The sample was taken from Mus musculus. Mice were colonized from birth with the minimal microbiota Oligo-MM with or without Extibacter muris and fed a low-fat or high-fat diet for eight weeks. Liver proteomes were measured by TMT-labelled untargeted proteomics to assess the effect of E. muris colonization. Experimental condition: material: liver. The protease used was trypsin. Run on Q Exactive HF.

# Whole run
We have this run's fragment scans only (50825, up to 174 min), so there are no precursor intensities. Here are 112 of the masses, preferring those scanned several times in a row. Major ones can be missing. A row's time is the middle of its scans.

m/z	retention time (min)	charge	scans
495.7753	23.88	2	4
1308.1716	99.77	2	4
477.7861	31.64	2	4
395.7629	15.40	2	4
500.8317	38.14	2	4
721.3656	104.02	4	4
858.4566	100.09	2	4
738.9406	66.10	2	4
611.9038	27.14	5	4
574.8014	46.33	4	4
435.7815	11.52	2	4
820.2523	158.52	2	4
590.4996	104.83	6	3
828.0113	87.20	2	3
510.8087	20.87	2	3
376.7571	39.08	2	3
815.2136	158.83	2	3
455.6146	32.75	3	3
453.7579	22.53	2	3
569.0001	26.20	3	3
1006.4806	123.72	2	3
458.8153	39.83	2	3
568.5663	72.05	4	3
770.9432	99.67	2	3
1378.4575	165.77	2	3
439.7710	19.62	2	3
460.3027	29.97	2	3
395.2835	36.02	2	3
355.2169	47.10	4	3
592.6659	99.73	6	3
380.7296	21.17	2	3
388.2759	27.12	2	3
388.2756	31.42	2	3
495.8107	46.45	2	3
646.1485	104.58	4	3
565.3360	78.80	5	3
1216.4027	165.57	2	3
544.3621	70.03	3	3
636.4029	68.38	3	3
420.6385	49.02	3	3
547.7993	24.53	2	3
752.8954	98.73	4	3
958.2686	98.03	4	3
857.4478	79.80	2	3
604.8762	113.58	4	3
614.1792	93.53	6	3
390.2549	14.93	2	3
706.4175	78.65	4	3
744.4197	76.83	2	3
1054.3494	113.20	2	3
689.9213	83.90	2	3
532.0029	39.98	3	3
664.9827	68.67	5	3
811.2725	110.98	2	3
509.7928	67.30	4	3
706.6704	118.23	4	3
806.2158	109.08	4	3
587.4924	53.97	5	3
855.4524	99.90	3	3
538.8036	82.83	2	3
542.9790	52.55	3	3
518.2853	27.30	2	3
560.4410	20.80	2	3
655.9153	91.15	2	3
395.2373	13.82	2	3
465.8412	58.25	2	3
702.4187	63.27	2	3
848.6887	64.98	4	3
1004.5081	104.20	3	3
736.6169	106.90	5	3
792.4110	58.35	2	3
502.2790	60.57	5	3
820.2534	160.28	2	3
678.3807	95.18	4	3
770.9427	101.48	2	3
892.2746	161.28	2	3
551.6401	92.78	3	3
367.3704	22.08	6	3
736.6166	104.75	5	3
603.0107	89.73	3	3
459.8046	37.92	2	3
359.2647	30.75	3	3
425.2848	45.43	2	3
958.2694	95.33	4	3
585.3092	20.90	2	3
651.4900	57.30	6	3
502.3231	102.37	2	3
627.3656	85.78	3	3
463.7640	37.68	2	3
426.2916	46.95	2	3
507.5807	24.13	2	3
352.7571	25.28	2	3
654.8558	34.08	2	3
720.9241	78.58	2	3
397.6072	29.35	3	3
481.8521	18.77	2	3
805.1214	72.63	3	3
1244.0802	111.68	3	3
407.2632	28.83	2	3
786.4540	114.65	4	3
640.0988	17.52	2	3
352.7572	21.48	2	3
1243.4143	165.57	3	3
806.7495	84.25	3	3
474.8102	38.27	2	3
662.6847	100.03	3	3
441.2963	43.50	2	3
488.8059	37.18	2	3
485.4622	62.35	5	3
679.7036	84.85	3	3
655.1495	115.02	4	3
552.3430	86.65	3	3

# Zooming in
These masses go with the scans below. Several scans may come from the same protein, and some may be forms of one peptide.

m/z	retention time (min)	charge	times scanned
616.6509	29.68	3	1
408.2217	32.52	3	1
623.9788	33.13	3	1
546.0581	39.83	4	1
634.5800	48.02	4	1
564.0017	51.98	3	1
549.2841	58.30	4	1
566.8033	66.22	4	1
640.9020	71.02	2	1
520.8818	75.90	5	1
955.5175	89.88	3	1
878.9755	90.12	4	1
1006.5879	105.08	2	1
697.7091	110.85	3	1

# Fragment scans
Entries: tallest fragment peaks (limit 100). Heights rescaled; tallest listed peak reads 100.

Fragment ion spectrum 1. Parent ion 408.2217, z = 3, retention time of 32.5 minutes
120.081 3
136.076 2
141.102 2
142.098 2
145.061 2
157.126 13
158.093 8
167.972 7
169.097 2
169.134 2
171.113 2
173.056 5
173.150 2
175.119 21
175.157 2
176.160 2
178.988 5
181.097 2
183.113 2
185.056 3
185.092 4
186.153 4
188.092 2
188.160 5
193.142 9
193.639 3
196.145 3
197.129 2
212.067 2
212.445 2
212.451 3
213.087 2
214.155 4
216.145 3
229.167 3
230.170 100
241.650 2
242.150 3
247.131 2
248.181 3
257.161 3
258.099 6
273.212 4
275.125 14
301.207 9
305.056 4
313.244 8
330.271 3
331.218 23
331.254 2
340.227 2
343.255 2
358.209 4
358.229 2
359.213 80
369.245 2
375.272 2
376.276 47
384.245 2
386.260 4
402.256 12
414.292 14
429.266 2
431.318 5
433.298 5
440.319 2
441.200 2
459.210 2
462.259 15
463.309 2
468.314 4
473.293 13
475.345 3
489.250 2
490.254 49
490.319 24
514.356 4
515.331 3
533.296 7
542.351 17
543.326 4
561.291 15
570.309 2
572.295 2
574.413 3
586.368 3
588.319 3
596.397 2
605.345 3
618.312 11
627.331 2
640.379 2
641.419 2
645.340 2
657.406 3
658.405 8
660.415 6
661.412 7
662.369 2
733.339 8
Peak assignments: internal GD-28 = 145.061; internal GD = 173.056; whole tag = 230.170; a1 = 331.218; b1 = 359.213; y1 = 376.276; a2 = 462.259; y2-17 = 473.293; b2 = 490.254; y2 = 490.319; a3 = 533.296; b3 = 561.291; y3-17 = 588.319; y3 = 605.345; b4 = 618.312; y4-17 = 645.340; y4 = 662.369; b5 = 733.339
Proposed sequence: [TMT6plex]-EMAGDNK[TMT6plex] (prob. 99%)
Source protein: Stress-70 protein, mitochondrial (Hspa9, P38647)

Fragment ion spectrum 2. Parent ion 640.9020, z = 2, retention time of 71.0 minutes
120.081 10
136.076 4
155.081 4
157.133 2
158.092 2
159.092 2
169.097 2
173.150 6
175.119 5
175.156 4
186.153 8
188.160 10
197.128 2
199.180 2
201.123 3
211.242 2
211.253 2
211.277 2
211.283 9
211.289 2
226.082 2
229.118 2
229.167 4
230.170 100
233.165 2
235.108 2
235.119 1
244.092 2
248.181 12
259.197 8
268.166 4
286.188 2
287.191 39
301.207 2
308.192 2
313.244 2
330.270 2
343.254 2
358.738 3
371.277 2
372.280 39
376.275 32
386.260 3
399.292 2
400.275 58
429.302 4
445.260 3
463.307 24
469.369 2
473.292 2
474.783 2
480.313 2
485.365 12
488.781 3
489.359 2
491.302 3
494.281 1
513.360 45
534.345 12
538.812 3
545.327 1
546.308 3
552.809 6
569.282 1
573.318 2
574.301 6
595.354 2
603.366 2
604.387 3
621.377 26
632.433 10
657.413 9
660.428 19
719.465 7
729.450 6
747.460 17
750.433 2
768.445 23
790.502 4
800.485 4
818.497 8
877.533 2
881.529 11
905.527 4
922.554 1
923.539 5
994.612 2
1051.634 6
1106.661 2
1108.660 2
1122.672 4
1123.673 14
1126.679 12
Peak assignments: immonium F = 120.081; whole tag = 230.170; internal FS = 235.108; a1 = 259.197; b1 = 287.191; a2 = 372.280; y1 = 376.275; b2 = 400.275; y2 = 463.307; a3 = 485.365; b3 = 513.360; y3 = 534.345; y4-18 = 603.366; y4 = 621.377; a4 = 632.433; b4 = 660.428; a5 = 719.465; b5-18 = 729.450; b5 = 747.460; y5-18 = 750.433; y5 = 768.445; a6 = 790.502; b6-18 = 800.485; b6 = 818.497; a7 = 877.533; y6 = 881.529; b7 = 905.527; y7 = 994.612
Proposed sequence: [TMT6plex]-GLLFSASK[TMT6plex] (prob. 99%)
Source protein: SEC14-like protein 2 (Sec14l2, Q99J08)

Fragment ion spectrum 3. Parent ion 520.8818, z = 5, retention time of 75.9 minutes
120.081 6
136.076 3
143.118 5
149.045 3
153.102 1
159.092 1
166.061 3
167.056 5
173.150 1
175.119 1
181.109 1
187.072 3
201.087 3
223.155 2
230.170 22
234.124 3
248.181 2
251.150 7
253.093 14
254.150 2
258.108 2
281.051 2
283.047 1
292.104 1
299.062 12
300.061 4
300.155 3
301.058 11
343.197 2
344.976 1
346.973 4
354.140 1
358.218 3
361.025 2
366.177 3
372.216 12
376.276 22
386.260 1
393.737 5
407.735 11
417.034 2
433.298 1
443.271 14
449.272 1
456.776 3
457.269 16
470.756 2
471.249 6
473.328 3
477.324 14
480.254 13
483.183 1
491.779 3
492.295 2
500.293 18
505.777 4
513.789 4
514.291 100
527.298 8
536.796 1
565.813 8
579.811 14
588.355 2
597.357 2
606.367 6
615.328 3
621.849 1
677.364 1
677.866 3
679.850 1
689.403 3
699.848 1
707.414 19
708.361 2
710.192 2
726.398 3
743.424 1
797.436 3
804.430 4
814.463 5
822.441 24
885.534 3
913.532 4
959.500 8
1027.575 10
Peak assignments: internal EG = 187.072; internal EA = 201.087; internal IH-28 = 223.155; whole tag = 230.170; internal IH = 251.150; internal HD = 253.093; internal AEG = 258.108; internal VEA = 300.155; internal HDT = 354.140; internal IHD = 366.177; b4^2 = 372.216; y1 = 376.276; b5^2 = 407.735; b6^2 = 457.269; y6-18^2 = 471.249; y2 = 477.324; y6^2 = 480.254; internal HDTE = 483.183; b7-17^2 = 505.777; b7^2 = 514.291; y7^2 = 536.796; b8^2 = 579.811; y3-18 = 588.355; b3-17 = 597.357; y3 = 606.367; b9^2 = 615.328; y9^2 = 621.849; y10-18^2 = 677.364; b10^2 = 679.850; y4-18 = 689.403; b11-17^2 = 699.848; y4 = 707.414; b11^2 = 708.361; b4-17 = 726.398; b4 = 743.424; b5-17 = 797.436; y5-18 = 804.430; b5 = 814.463; y5 = 822.441; a6 = 885.534; b6 = 913.532; y6 = 959.500; b7 = 1027.575
Proposed sequence: [TMT6plex]-ERVEAVNMAEGIIHDTETK[TMT6plex] (prob. 98%)
Source protein: Stress-70 protein, mitochondrial (Hspa9, P38647)

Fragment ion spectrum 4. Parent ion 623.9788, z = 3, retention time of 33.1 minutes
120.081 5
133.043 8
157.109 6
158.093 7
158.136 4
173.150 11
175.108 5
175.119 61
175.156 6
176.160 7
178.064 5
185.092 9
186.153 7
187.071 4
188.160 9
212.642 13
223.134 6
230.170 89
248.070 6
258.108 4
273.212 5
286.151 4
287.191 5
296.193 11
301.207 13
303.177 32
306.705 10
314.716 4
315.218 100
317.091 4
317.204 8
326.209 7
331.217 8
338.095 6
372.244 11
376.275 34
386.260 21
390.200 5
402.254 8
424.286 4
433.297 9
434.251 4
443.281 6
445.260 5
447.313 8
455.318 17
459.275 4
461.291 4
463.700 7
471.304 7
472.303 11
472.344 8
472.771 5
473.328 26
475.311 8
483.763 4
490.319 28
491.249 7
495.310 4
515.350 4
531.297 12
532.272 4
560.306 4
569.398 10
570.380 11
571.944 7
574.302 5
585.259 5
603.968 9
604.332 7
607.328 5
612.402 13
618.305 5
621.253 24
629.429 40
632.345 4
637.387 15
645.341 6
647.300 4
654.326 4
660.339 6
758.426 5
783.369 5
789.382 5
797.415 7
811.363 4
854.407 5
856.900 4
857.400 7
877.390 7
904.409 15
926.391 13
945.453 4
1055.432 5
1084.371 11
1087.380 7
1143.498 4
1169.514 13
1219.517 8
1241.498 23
Peak assignments: y1-18 = 157.109; y1-17 = 158.093; y1 = 175.119; whole tag = 230.170; y3-17^2 = 306.705; y3^2 = 315.218; b1 = 331.217; internal D[Cation:Na]EA = 338.095; b2 = 402.254; y6^2 = 472.771; y2-17 = 515.350; b3 = 531.297; y7-18^2 = 532.272; y3-17 = 612.402; parent-17^3 = 618.305; y3 = 629.429; a4 = 632.345; b4 = 660.339; b5 = 789.382; b6 = 926.391; b7 = 1055.432; b9 = 1241.498
Proposed sequence: [TMT6plex]-TAEEEDEADPK[TMT6plex]R + a sodium ion in place of a proton (+21.982 Da) (site open) (prob. 90%)
Source protein: Ptms protein (Ptms, Q66JR8)

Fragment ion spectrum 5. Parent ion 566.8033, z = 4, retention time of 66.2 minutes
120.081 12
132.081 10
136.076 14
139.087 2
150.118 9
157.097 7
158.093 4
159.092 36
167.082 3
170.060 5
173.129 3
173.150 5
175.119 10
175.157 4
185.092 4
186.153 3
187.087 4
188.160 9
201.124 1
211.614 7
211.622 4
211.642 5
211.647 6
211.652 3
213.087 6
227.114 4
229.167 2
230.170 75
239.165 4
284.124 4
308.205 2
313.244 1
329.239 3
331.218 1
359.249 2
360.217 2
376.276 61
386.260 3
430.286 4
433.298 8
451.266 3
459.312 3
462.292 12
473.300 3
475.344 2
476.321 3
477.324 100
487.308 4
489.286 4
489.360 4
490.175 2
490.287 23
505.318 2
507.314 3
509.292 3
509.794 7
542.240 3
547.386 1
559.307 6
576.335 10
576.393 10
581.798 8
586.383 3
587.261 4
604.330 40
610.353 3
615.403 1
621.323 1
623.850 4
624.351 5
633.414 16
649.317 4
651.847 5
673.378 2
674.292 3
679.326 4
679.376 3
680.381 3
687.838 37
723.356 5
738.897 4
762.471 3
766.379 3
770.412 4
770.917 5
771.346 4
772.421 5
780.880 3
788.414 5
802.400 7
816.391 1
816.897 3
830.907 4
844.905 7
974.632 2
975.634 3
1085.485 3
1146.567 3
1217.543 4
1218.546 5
Peak assignments: immonium Y = 136.076; internal GV = 157.097; immonium W = 159.092; internal PS-18 = 167.082; internal VT-28 = 173.129; internal PS = 185.092; internal VT = 201.124; internal PD = 213.087; whole tag = 230.170; y2^2 = 239.165; internal PDA = 284.124; y4-18^2 = 308.205; y1-17 = 359.249; y1 = 376.276; y2-18 = 459.312; a2 = 462.292; y2 = 477.324; b2 = 490.287; a3 = 576.335; y3 = 576.393; b8^2 = 581.798; b3 = 604.330; y4-18 = 615.403; b9-18^2 = 621.323; y4 = 633.414; y10^2 = 673.378; b10-17^2 = 679.326; b10^2 = 687.838; b11^2 = 723.356; y11^2 = 738.897; b5-18 = 770.412; b5 = 788.414; b12^2 = 816.391; b13^2 = 844.905
Proposed sequence: [TMT6plex]-PYNPSMSRPDAWGVTK[TMT6plex] (prob. 99%)
Source protein: Betaine--homocysteine S-methyltransferase 1 (Bhmt, O35490)

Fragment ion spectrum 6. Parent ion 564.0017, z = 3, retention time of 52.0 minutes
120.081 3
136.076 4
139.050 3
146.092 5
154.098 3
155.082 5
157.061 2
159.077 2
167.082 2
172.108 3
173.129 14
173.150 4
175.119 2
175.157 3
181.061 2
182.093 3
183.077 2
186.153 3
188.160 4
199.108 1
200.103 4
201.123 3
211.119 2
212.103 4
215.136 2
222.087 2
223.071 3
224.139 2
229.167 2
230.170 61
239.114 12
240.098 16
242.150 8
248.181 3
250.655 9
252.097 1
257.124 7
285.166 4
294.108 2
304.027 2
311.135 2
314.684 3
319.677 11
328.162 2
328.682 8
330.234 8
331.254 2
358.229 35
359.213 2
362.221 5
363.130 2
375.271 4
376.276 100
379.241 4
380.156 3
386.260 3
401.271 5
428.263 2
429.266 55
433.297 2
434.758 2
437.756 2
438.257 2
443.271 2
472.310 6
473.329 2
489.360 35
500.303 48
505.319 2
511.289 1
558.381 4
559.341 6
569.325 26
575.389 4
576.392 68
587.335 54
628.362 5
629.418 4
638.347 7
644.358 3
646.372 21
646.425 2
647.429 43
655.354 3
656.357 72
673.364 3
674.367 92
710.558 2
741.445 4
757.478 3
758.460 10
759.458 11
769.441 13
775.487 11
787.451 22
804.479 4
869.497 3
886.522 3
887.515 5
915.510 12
Peak assignments: internal AS = 159.077; internal QA-28 = 172.108; internal SL-28 = 173.129; internal QA = 200.103; internal SL = 201.123; whole tag = 230.170; internal LQ = 242.150; internal QQ = 257.124; internal QQA = 328.162; a1 = 330.234; b1 = 358.229; y1 = 376.276; y5-18^2 = 379.241; a2 = 401.271; b2 = 429.266; y6-18^2 = 443.271; a3 = 472.310; y2 = 489.360; b3 = 500.303; y3-18 = 558.381; a4 = 559.341; b4-18 = 569.325; y3 = 576.392; b4 = 587.335; y4-18 = 629.418; a5 = 646.372; y4 = 647.429; b5-18 = 656.357; b5 = 674.367; y5-18 = 757.478; y5-17 = 758.460; a6 = 759.458; b6-18 = 769.441; y5 = 775.487; b6 = 787.451; y6-17 = 886.522; a7 = 887.515; b7 = 915.510
Proposed sequence: [TMT6plex]-QAASSLQQASLK[TMT6plex] (prob. 99%)
Source protein: Stress-70 protein, mitochondrial (Hspa9, P38647)

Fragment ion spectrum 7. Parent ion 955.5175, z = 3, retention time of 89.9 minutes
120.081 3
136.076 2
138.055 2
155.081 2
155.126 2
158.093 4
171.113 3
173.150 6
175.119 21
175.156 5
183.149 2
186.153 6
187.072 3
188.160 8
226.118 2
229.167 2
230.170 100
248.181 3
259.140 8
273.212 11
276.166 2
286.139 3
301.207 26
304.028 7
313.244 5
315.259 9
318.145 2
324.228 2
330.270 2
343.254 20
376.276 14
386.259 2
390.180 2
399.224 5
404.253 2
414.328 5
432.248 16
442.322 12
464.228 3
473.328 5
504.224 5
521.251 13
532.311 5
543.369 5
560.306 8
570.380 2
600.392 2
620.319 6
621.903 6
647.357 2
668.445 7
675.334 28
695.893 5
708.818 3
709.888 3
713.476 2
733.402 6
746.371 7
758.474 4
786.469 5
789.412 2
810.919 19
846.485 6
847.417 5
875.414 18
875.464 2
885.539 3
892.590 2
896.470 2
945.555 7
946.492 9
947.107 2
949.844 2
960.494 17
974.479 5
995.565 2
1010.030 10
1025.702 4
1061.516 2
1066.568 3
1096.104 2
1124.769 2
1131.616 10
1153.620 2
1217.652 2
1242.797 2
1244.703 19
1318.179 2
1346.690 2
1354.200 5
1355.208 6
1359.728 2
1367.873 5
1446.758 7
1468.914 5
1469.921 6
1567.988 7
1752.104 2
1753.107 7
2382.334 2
Peak assignments: y1-17 = 158.093; internal IG = 171.113; y1 = 175.119; internal DA = 187.072; whole tag = 230.170; y2-17 = 259.140; a1 = 273.212; y2 = 276.166; internal DIG = 286.139; b1 = 301.207; y3-17 = 390.180; internal IGEV = 399.224; a2 = 404.253; b2 = 432.248; y4 = 464.228; y5-17 = 504.224; y5 = 521.251; a3 = 532.311; b3 = 560.306; y6 = 620.319; internal SK[TMT6plex]SD = 647.357; b4 = 675.334; b9^2 = 709.888; y7 = 733.402; b5 = 746.371; b11^2 = 810.919; y8 = 846.485; a6 = 847.417; b6 = 875.414; y9 = 945.555; a7 = 946.492; parent-17^3 = 949.844; b14^2 = 960.494; b7 = 974.479; y17^2 = 995.565; b15^2 = 1010.030; b8 = 1061.516; b16^2 = 1066.568; y11 = 1131.616; y12 = 1244.703; y13 = 1359.728; y14 = 1446.758
Proposed sequence: [TMT6plex]-AMQDAEVSK[TMT6plex]SDIGEVILVGGMTR (prob. 99%)
Source protein: Stress-70 protein, mitochondrial (Hspa9, P38647)

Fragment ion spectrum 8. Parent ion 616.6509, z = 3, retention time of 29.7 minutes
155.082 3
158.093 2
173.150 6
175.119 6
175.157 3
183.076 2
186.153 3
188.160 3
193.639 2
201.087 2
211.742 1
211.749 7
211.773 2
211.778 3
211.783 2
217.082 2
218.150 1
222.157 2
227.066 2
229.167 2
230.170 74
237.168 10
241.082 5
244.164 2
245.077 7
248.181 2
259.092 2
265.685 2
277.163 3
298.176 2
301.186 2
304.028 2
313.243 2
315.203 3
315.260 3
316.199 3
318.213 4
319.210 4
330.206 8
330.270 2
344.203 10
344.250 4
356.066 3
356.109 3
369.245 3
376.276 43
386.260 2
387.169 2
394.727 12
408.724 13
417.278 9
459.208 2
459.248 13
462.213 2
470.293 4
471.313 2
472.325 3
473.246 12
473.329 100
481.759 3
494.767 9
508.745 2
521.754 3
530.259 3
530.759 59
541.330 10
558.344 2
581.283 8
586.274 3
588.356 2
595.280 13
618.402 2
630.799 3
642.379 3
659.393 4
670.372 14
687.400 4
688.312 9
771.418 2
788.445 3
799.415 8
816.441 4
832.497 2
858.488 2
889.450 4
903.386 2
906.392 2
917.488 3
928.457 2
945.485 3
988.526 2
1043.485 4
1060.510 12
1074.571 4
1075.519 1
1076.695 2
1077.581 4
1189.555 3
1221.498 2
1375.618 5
Peak assignments: internal AE-18 = 183.076; b1^2 = 193.639; internal AE = 201.087; internal ED-28 = 217.082; internal ED-18 = 227.066; whole tag = 230.170; y2^2 = 237.168; internal EE-18 = 241.082; b2^2 = 244.164; internal ED = 245.077; internal EE = 259.092; b4^2 = 344.203; y1 = 376.276; b5^2 = 408.724; b2-17 = 470.293; b6^2 = 473.246; y2 = 473.329; b7-18^2 = 521.754; b7^2 = 530.759; b3-17 = 541.330; y8^2 = 581.283; b8-18^2 = 586.274; y3 = 588.356; b8^2 = 595.280; b9^2 = 630.799; y4 = 659.393; b4-17 = 670.372; b4 = 687.400; b10^2 = 688.312; a5 = 788.445; b5-17 = 799.415; b5 = 816.441; a6 = 917.488; b6-17 = 928.457; b6 = 945.485; b7-17 = 1043.485; b7 = 1060.510; b8 = 1189.555; b10 = 1375.618
Proposed sequence: [TMT6plex]-RTAEEEDEADPK[TMT6plex] (prob. 99%)
Source protein: Ptms protein (Ptms, Q66JR8)
Looks chimeric with: [TMT6plex]-IGASTQAAQR/2 at m/z 616.35, with y1 = 175.119; b3 = 471.313; b4 = 558.344; b7 = 858.488; y9 = 889.450

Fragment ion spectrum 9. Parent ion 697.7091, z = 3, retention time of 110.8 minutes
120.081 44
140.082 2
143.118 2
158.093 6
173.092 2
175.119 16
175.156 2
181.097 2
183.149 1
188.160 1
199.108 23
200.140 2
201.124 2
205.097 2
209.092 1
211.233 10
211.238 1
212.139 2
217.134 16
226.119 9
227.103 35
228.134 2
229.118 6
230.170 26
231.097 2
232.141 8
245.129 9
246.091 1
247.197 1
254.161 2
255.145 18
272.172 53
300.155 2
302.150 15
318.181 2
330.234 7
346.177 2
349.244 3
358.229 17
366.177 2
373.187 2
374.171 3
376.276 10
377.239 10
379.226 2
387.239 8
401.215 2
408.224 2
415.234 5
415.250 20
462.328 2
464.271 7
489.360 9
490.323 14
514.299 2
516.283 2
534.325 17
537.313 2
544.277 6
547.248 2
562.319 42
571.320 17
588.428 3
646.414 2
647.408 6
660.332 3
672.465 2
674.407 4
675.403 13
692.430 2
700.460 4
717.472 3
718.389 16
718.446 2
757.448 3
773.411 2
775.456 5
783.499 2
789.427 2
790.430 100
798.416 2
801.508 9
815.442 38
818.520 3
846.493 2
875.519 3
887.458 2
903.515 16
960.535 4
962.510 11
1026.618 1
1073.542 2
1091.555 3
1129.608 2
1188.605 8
Peak assignments: immonium F = 120.081; y1-17 = 158.093; y1 = 175.119; internal PE-28 = 199.108; internal ID-28 = 201.124; internal GF = 205.097; internal PE-18 = 209.092; internal FP-28 = 217.134; internal PE = 227.103; internal ID = 229.118; whole tag = 230.170; internal FP = 245.129; y2-18 = 254.161; y2-17 = 255.145; y2 = 272.172; internal GLE = 300.155; internal PFG = 302.150; internal GFI = 318.181; a1 = 330.234; b1 = 358.229; internal PEF = 374.171; y3 = 401.215; y7^2 = 408.224; internal PFGL = 415.234; b2 = 415.250; y4 = 514.299; a3 = 534.325; internal PFGLE = 544.277; b3 = 562.319; y5 = 571.320; a4 = 647.408; b4 = 675.403; y6 = 718.389; b5-17 = 773.411; b5 = 790.430; y7-17 = 798.416; y7 = 815.442; a6 = 875.519; b6 = 903.515; y8 = 962.510; y9-18 = 1073.542; y9 = 1091.555; b8 = 1129.608; y10 = 1188.605
Proposed sequence: [TMT6plex]-QGFIDLPEFPFGLEPR (prob. 99%)
Source protein: Betaine--homocysteine S-methyltransferase 1 (Bhmt, O35490)

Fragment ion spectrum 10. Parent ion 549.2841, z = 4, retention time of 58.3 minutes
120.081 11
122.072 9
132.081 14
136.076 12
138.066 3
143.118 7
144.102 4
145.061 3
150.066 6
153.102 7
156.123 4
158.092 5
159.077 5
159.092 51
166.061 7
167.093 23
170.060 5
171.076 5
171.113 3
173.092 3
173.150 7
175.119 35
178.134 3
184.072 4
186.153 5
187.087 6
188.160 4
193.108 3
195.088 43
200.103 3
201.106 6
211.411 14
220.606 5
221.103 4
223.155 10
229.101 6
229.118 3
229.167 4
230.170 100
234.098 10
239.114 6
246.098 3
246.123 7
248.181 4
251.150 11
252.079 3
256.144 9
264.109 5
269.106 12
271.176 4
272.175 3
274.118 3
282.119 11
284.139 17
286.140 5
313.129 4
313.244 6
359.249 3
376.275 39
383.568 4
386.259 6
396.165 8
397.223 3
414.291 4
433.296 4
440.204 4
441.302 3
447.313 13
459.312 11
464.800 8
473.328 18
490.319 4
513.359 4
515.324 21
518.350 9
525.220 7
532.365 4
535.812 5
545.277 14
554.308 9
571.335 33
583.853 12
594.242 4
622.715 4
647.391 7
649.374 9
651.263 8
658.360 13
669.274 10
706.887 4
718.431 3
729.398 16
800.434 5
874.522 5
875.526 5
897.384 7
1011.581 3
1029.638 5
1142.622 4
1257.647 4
Peak assignments: y1-17 = 158.092; immonium W = 159.092; a2 = 167.093; y1 = 175.119; b2 = 195.088; whole tag = 230.170; b3-18 = 264.109; y2-17 = 271.176; b3 = 282.119; internal GLD = 286.140; internal PWI = 397.223; y5^2 = 464.800; y6^2 = 515.324; b5 = 525.220; y4-17 = 554.308; y4 = 571.335; y7^2 = 583.853; b6-18 = 594.242; y8^2 = 649.374; b7-18 = 651.263; b7 = 669.274; y9^2 = 706.887; b9 = 897.384; y6 = 1029.638
Proposed sequence: HGSWGSGLDMHTK[TMT6plex]PWIR (prob. 99%)
Source protein: Betaine--homocysteine S-methyltransferase 1 (Bhmt, O35490)

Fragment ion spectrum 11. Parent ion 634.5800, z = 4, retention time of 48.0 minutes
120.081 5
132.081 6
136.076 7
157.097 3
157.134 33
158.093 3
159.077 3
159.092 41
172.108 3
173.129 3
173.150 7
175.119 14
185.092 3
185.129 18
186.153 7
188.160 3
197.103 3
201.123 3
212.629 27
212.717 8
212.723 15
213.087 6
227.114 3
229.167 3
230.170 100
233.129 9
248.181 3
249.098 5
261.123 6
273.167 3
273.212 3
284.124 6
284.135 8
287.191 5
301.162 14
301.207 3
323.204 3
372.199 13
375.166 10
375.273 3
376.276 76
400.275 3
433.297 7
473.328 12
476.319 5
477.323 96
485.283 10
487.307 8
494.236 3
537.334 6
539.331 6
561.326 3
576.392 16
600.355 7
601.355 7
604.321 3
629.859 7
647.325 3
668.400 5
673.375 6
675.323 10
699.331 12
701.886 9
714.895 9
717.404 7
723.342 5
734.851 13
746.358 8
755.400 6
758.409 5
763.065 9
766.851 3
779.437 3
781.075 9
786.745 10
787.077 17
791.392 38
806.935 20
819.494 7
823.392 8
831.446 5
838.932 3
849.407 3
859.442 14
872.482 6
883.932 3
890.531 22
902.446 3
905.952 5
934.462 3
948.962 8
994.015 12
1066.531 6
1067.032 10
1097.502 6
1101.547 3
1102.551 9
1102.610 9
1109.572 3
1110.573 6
Against scan 5, this peptide measures about 271.11 Da heavier. The peaks in common include scan 5's y1, y2, y3 and y10^2. Shifted by that mass, divided by the ion's charge: that scan's b10^2 to 823.392 (b15^2 here).
Peak assignments: immonium Y = 136.076; a2 = 157.134; immonium W = 159.092; b2 = 185.129; whole tag = 230.170; internal PDA = 284.124; internal SGR = 301.162; internal ASGR = 372.199; internal PYN = 375.166; y1 = 376.276; y2 = 477.323; b5 = 485.283; y3 = 576.392; y9^2 = 629.859; y10^2 = 673.375; y13-64^2 = 806.935; y5 = 819.494; b15^2 = 823.392; a8 = 831.446; y13^2 = 838.932; b8 = 859.442; y6 = 890.531; y8 = 1102.610
Proposed sequence: IASGRPYNPSM[Oxidation]SRPDAWGVTK[TMT6plex] (prob. 80%) or IASGRPYNP[Oxidation]SMSRPDAWGVTK[TMT6plex] (prob. 20%)
Too few site-determining ions to place the modification firmly.
Source protein: Betaine--homocysteine S-methyltransferase 1 (Bhmt, O35490)

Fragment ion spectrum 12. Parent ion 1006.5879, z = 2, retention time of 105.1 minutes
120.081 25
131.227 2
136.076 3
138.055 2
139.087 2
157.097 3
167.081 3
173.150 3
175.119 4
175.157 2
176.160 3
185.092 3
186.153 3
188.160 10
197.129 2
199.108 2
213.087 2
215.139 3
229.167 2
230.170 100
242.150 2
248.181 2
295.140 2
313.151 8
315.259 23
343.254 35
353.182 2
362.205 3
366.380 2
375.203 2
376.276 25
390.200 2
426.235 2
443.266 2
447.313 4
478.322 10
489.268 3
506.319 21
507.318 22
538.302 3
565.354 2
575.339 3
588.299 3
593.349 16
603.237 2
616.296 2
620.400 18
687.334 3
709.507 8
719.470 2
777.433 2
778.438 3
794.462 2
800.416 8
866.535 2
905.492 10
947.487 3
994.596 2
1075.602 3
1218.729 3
Peak assignments: immonium F = 120.081; immonium Y = 136.076; internal SP-28 = 157.097; internal SP-18 = 167.081; internal SP = 185.092; whole tag = 230.170; internal QI = 242.150; internal PSQ-18 = 295.140; internal PSQ = 313.151; a1 = 315.259; b1 = 343.254; internal GAFV = 375.203; y1 = 376.276; internal PSQI = 426.235; a2 = 478.322; b2 = 506.319; y2 = 507.318; a3 = 565.354; b3-18 = 575.339; b3 = 593.349; y3 = 620.400; y4 = 719.470; b5 = 777.433; y5 = 866.535; b6 = 905.492; y7 = 994.596; b8 = 1075.602
Proposed sequence: [TMT6plex]-LYSPSQIGAFVLMK[TMT6plex] (prob. 99%)
Source protein: Stress-70 protein, mitochondrial (Hspa9, P38647)

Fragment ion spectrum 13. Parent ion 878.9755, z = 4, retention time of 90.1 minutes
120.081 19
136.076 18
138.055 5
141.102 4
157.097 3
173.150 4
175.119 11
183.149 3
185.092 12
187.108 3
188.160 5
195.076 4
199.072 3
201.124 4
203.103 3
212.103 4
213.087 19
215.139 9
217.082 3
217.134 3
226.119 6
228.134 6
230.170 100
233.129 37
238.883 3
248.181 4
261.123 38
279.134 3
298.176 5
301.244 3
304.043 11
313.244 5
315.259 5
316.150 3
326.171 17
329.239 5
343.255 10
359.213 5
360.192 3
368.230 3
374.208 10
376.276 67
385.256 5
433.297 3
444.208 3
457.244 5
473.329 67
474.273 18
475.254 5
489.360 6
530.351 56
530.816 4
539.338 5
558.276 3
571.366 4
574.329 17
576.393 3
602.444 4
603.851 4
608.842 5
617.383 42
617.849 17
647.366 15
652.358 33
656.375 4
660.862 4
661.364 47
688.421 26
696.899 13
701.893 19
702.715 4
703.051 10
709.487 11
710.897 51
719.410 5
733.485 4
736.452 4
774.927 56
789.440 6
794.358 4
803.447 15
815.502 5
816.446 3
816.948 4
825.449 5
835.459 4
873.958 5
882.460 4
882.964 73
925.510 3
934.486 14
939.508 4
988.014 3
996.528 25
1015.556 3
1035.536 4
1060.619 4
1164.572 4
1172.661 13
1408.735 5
Peak assignments: immonium Y = 136.076; internal SV = 187.108; internal TD-18 = 199.072; internal LS = 201.124; internal LT = 215.139; internal TD = 217.082; internal VQ = 228.134; whole tag = 230.170; internal PY-28 = 233.129; internal PY = 261.123; internal LPY = 374.208; y1 = 376.276; internal VQTD = 444.208; y2 = 473.329; b4^2 = 474.273; internal PYLT = 475.254; y3 = 530.351; b5^2 = 530.816; b6^2 = 574.329; b7-18^2 = 608.842; y4 = 617.383; b7^2 = 617.849; b8-18^2 = 652.358; b8^2 = 661.364; y5 = 688.421; b9-18^2 = 701.893; b9^2 = 710.897; b10^2 = 774.927; y6 = 803.447; b11-18^2 = 816.446; b11-18^2 iso1 = 816.948; b11^2 = 825.449; b12-18^2 = 873.958; b12^2 = 882.964; y7 = 934.486; b13^2 = 939.508; b14-17^2 = 988.014; b14^2 = 996.528; y8 = 1035.536; b5 = 1060.619; y11 = 1408.735
Proposed sequence: [TMT6plex]-AK[TMT6plex]C[Carbamidomethyl]ELSSSVQTDINLPYLTMDASGPK[TMT6plex] (prob. 90%)
Source protein: Stress-70 protein, mitochondrial (Hspa9, P38647)

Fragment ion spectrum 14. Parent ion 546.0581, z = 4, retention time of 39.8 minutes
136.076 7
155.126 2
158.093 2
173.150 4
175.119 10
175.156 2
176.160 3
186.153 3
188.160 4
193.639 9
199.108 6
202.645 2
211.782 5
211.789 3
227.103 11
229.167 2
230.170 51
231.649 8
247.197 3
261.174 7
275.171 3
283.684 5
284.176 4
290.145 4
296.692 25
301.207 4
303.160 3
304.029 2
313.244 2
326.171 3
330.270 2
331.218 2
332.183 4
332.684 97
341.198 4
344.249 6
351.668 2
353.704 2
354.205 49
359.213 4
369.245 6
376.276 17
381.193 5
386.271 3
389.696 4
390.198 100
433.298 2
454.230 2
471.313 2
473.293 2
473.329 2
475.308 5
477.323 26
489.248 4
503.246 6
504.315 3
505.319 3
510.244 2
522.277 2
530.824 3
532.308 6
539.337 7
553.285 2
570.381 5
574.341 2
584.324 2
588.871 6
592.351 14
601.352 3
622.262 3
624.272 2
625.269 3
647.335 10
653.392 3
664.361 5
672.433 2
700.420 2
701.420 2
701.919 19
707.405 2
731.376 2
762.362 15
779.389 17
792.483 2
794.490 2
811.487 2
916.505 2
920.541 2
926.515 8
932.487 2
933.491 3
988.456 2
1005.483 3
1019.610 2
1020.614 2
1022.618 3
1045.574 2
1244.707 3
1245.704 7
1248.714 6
Peak assignments: immonium Y = 136.076; b1^2 = 193.639; internal PE-28 = 199.108; internal PE = 227.103; whole tag = 230.170; b2^2 = 275.171; internal PEV = 326.171; b3^2 = 332.684; y1 = 376.276; b4-18^2 = 381.193; b1 = 386.271; b4^2 = 390.198; internal PEVQ = 454.230; internal K[TMT6plex]D = 473.293; y4^2 = 475.308; y2 = 477.323; b6^2 = 503.246; y5-17^2 = 530.824; b2-17 = 532.308; y5^2 = 539.337; y3-18 = 574.341; y6^2 = 588.871; y3 = 592.351; internal QK[TMT6plex]D = 601.352; b3-17 = 647.335; y7^2 = 653.392; b3 = 664.361; internal VQK[TMT6plex]D = 700.420; y8^2 = 701.919; b4-17 = 762.362; b4 = 779.389; internal PEVQK[TMT6plex] = 811.487; internal PEVQK[TMT6plex]D = 926.515; b6-17 = 988.456; b6 = 1005.483
Proposed sequence: [TMT6plex]-RYDDPEVQK[TMT6plex]DTK[TMT6plex] (prob. 99%)
Source protein: Stress-70 protein, mitochondrial (Hspa9, P38647)

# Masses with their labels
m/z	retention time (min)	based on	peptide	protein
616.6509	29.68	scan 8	[TMT6plex]-RTAEEEDEADPK[TMT6plex]	Ptms
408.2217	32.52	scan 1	[TMT6plex]-EMAGDNK[TMT6plex]	Hspa9
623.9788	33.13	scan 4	[TMT6plex]-TAEEEDEADPK[TMT6plex]R and a sodium ion in place of a proton (+21.982 Da), position not fixed by the fragments	Ptms
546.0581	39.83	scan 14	[TMT6plex]-RYDDPEVQK[TMT6plex]DTK[TMT6plex]	Hspa9
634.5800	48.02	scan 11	IASGRPYNPSM[Oxidation]SRPDAWGVTK[TMT6plex] (site uncertain)	Bhmt
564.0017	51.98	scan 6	[TMT6plex]-QAASSLQQASLK[TMT6plex]	Hspa9
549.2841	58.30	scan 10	HGSWGSGLDMHTK[TMT6plex]PWIR	Bhmt
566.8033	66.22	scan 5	[TMT6plex]-PYNPSMSRPDAWGVTK[TMT6plex]	Bhmt
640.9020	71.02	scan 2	[TMT6plex]-GLLFSASK[TMT6plex]	Sec14l2
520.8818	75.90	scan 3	[TMT6plex]-ERVEAVNMAEGIIHDTETK[TMT6plex]	Hspa9
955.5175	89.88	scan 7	[TMT6plex]-AMQDAEVSK[TMT6plex]SDIGEVILVGGMTR	Hspa9
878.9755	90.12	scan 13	[TMT6plex]-AK[TMT6plex]C[Carbamidomethyl]ELSSSVQTDINLPYLTMDASGPK[TMT6plex]	Hspa9
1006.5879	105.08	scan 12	[TMT6plex]-LYSPSQIGAFVLMK[TMT6plex]	Hspa9
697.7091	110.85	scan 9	[TMT6plex]-QGFIDLPEFPFGLEPR	Bhmt

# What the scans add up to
- Scans 1, 3, 6, 7, 12, 13 and 14: 7 peptides of Stress-70 protein, mitochondrial (Hspa9, P38647). These scans cover residues 127-138, 160-173, 315-340, 369-391, 492-498, 577-595 and 635-646 of its 679 residues.
- Scans 4 and 8: 2 peptides of Ptms protein (Ptms, Q66JR8). These scans cover residues 190-202 of its 211 residues.
- Scans 5, 9, 10 and 11: 4 peptides of Betaine--homocysteine S-methyltransferase 1 (Bhmt, O35490). These scans cover residues 259-274, 328-344 and 357-377 of its 407 residues.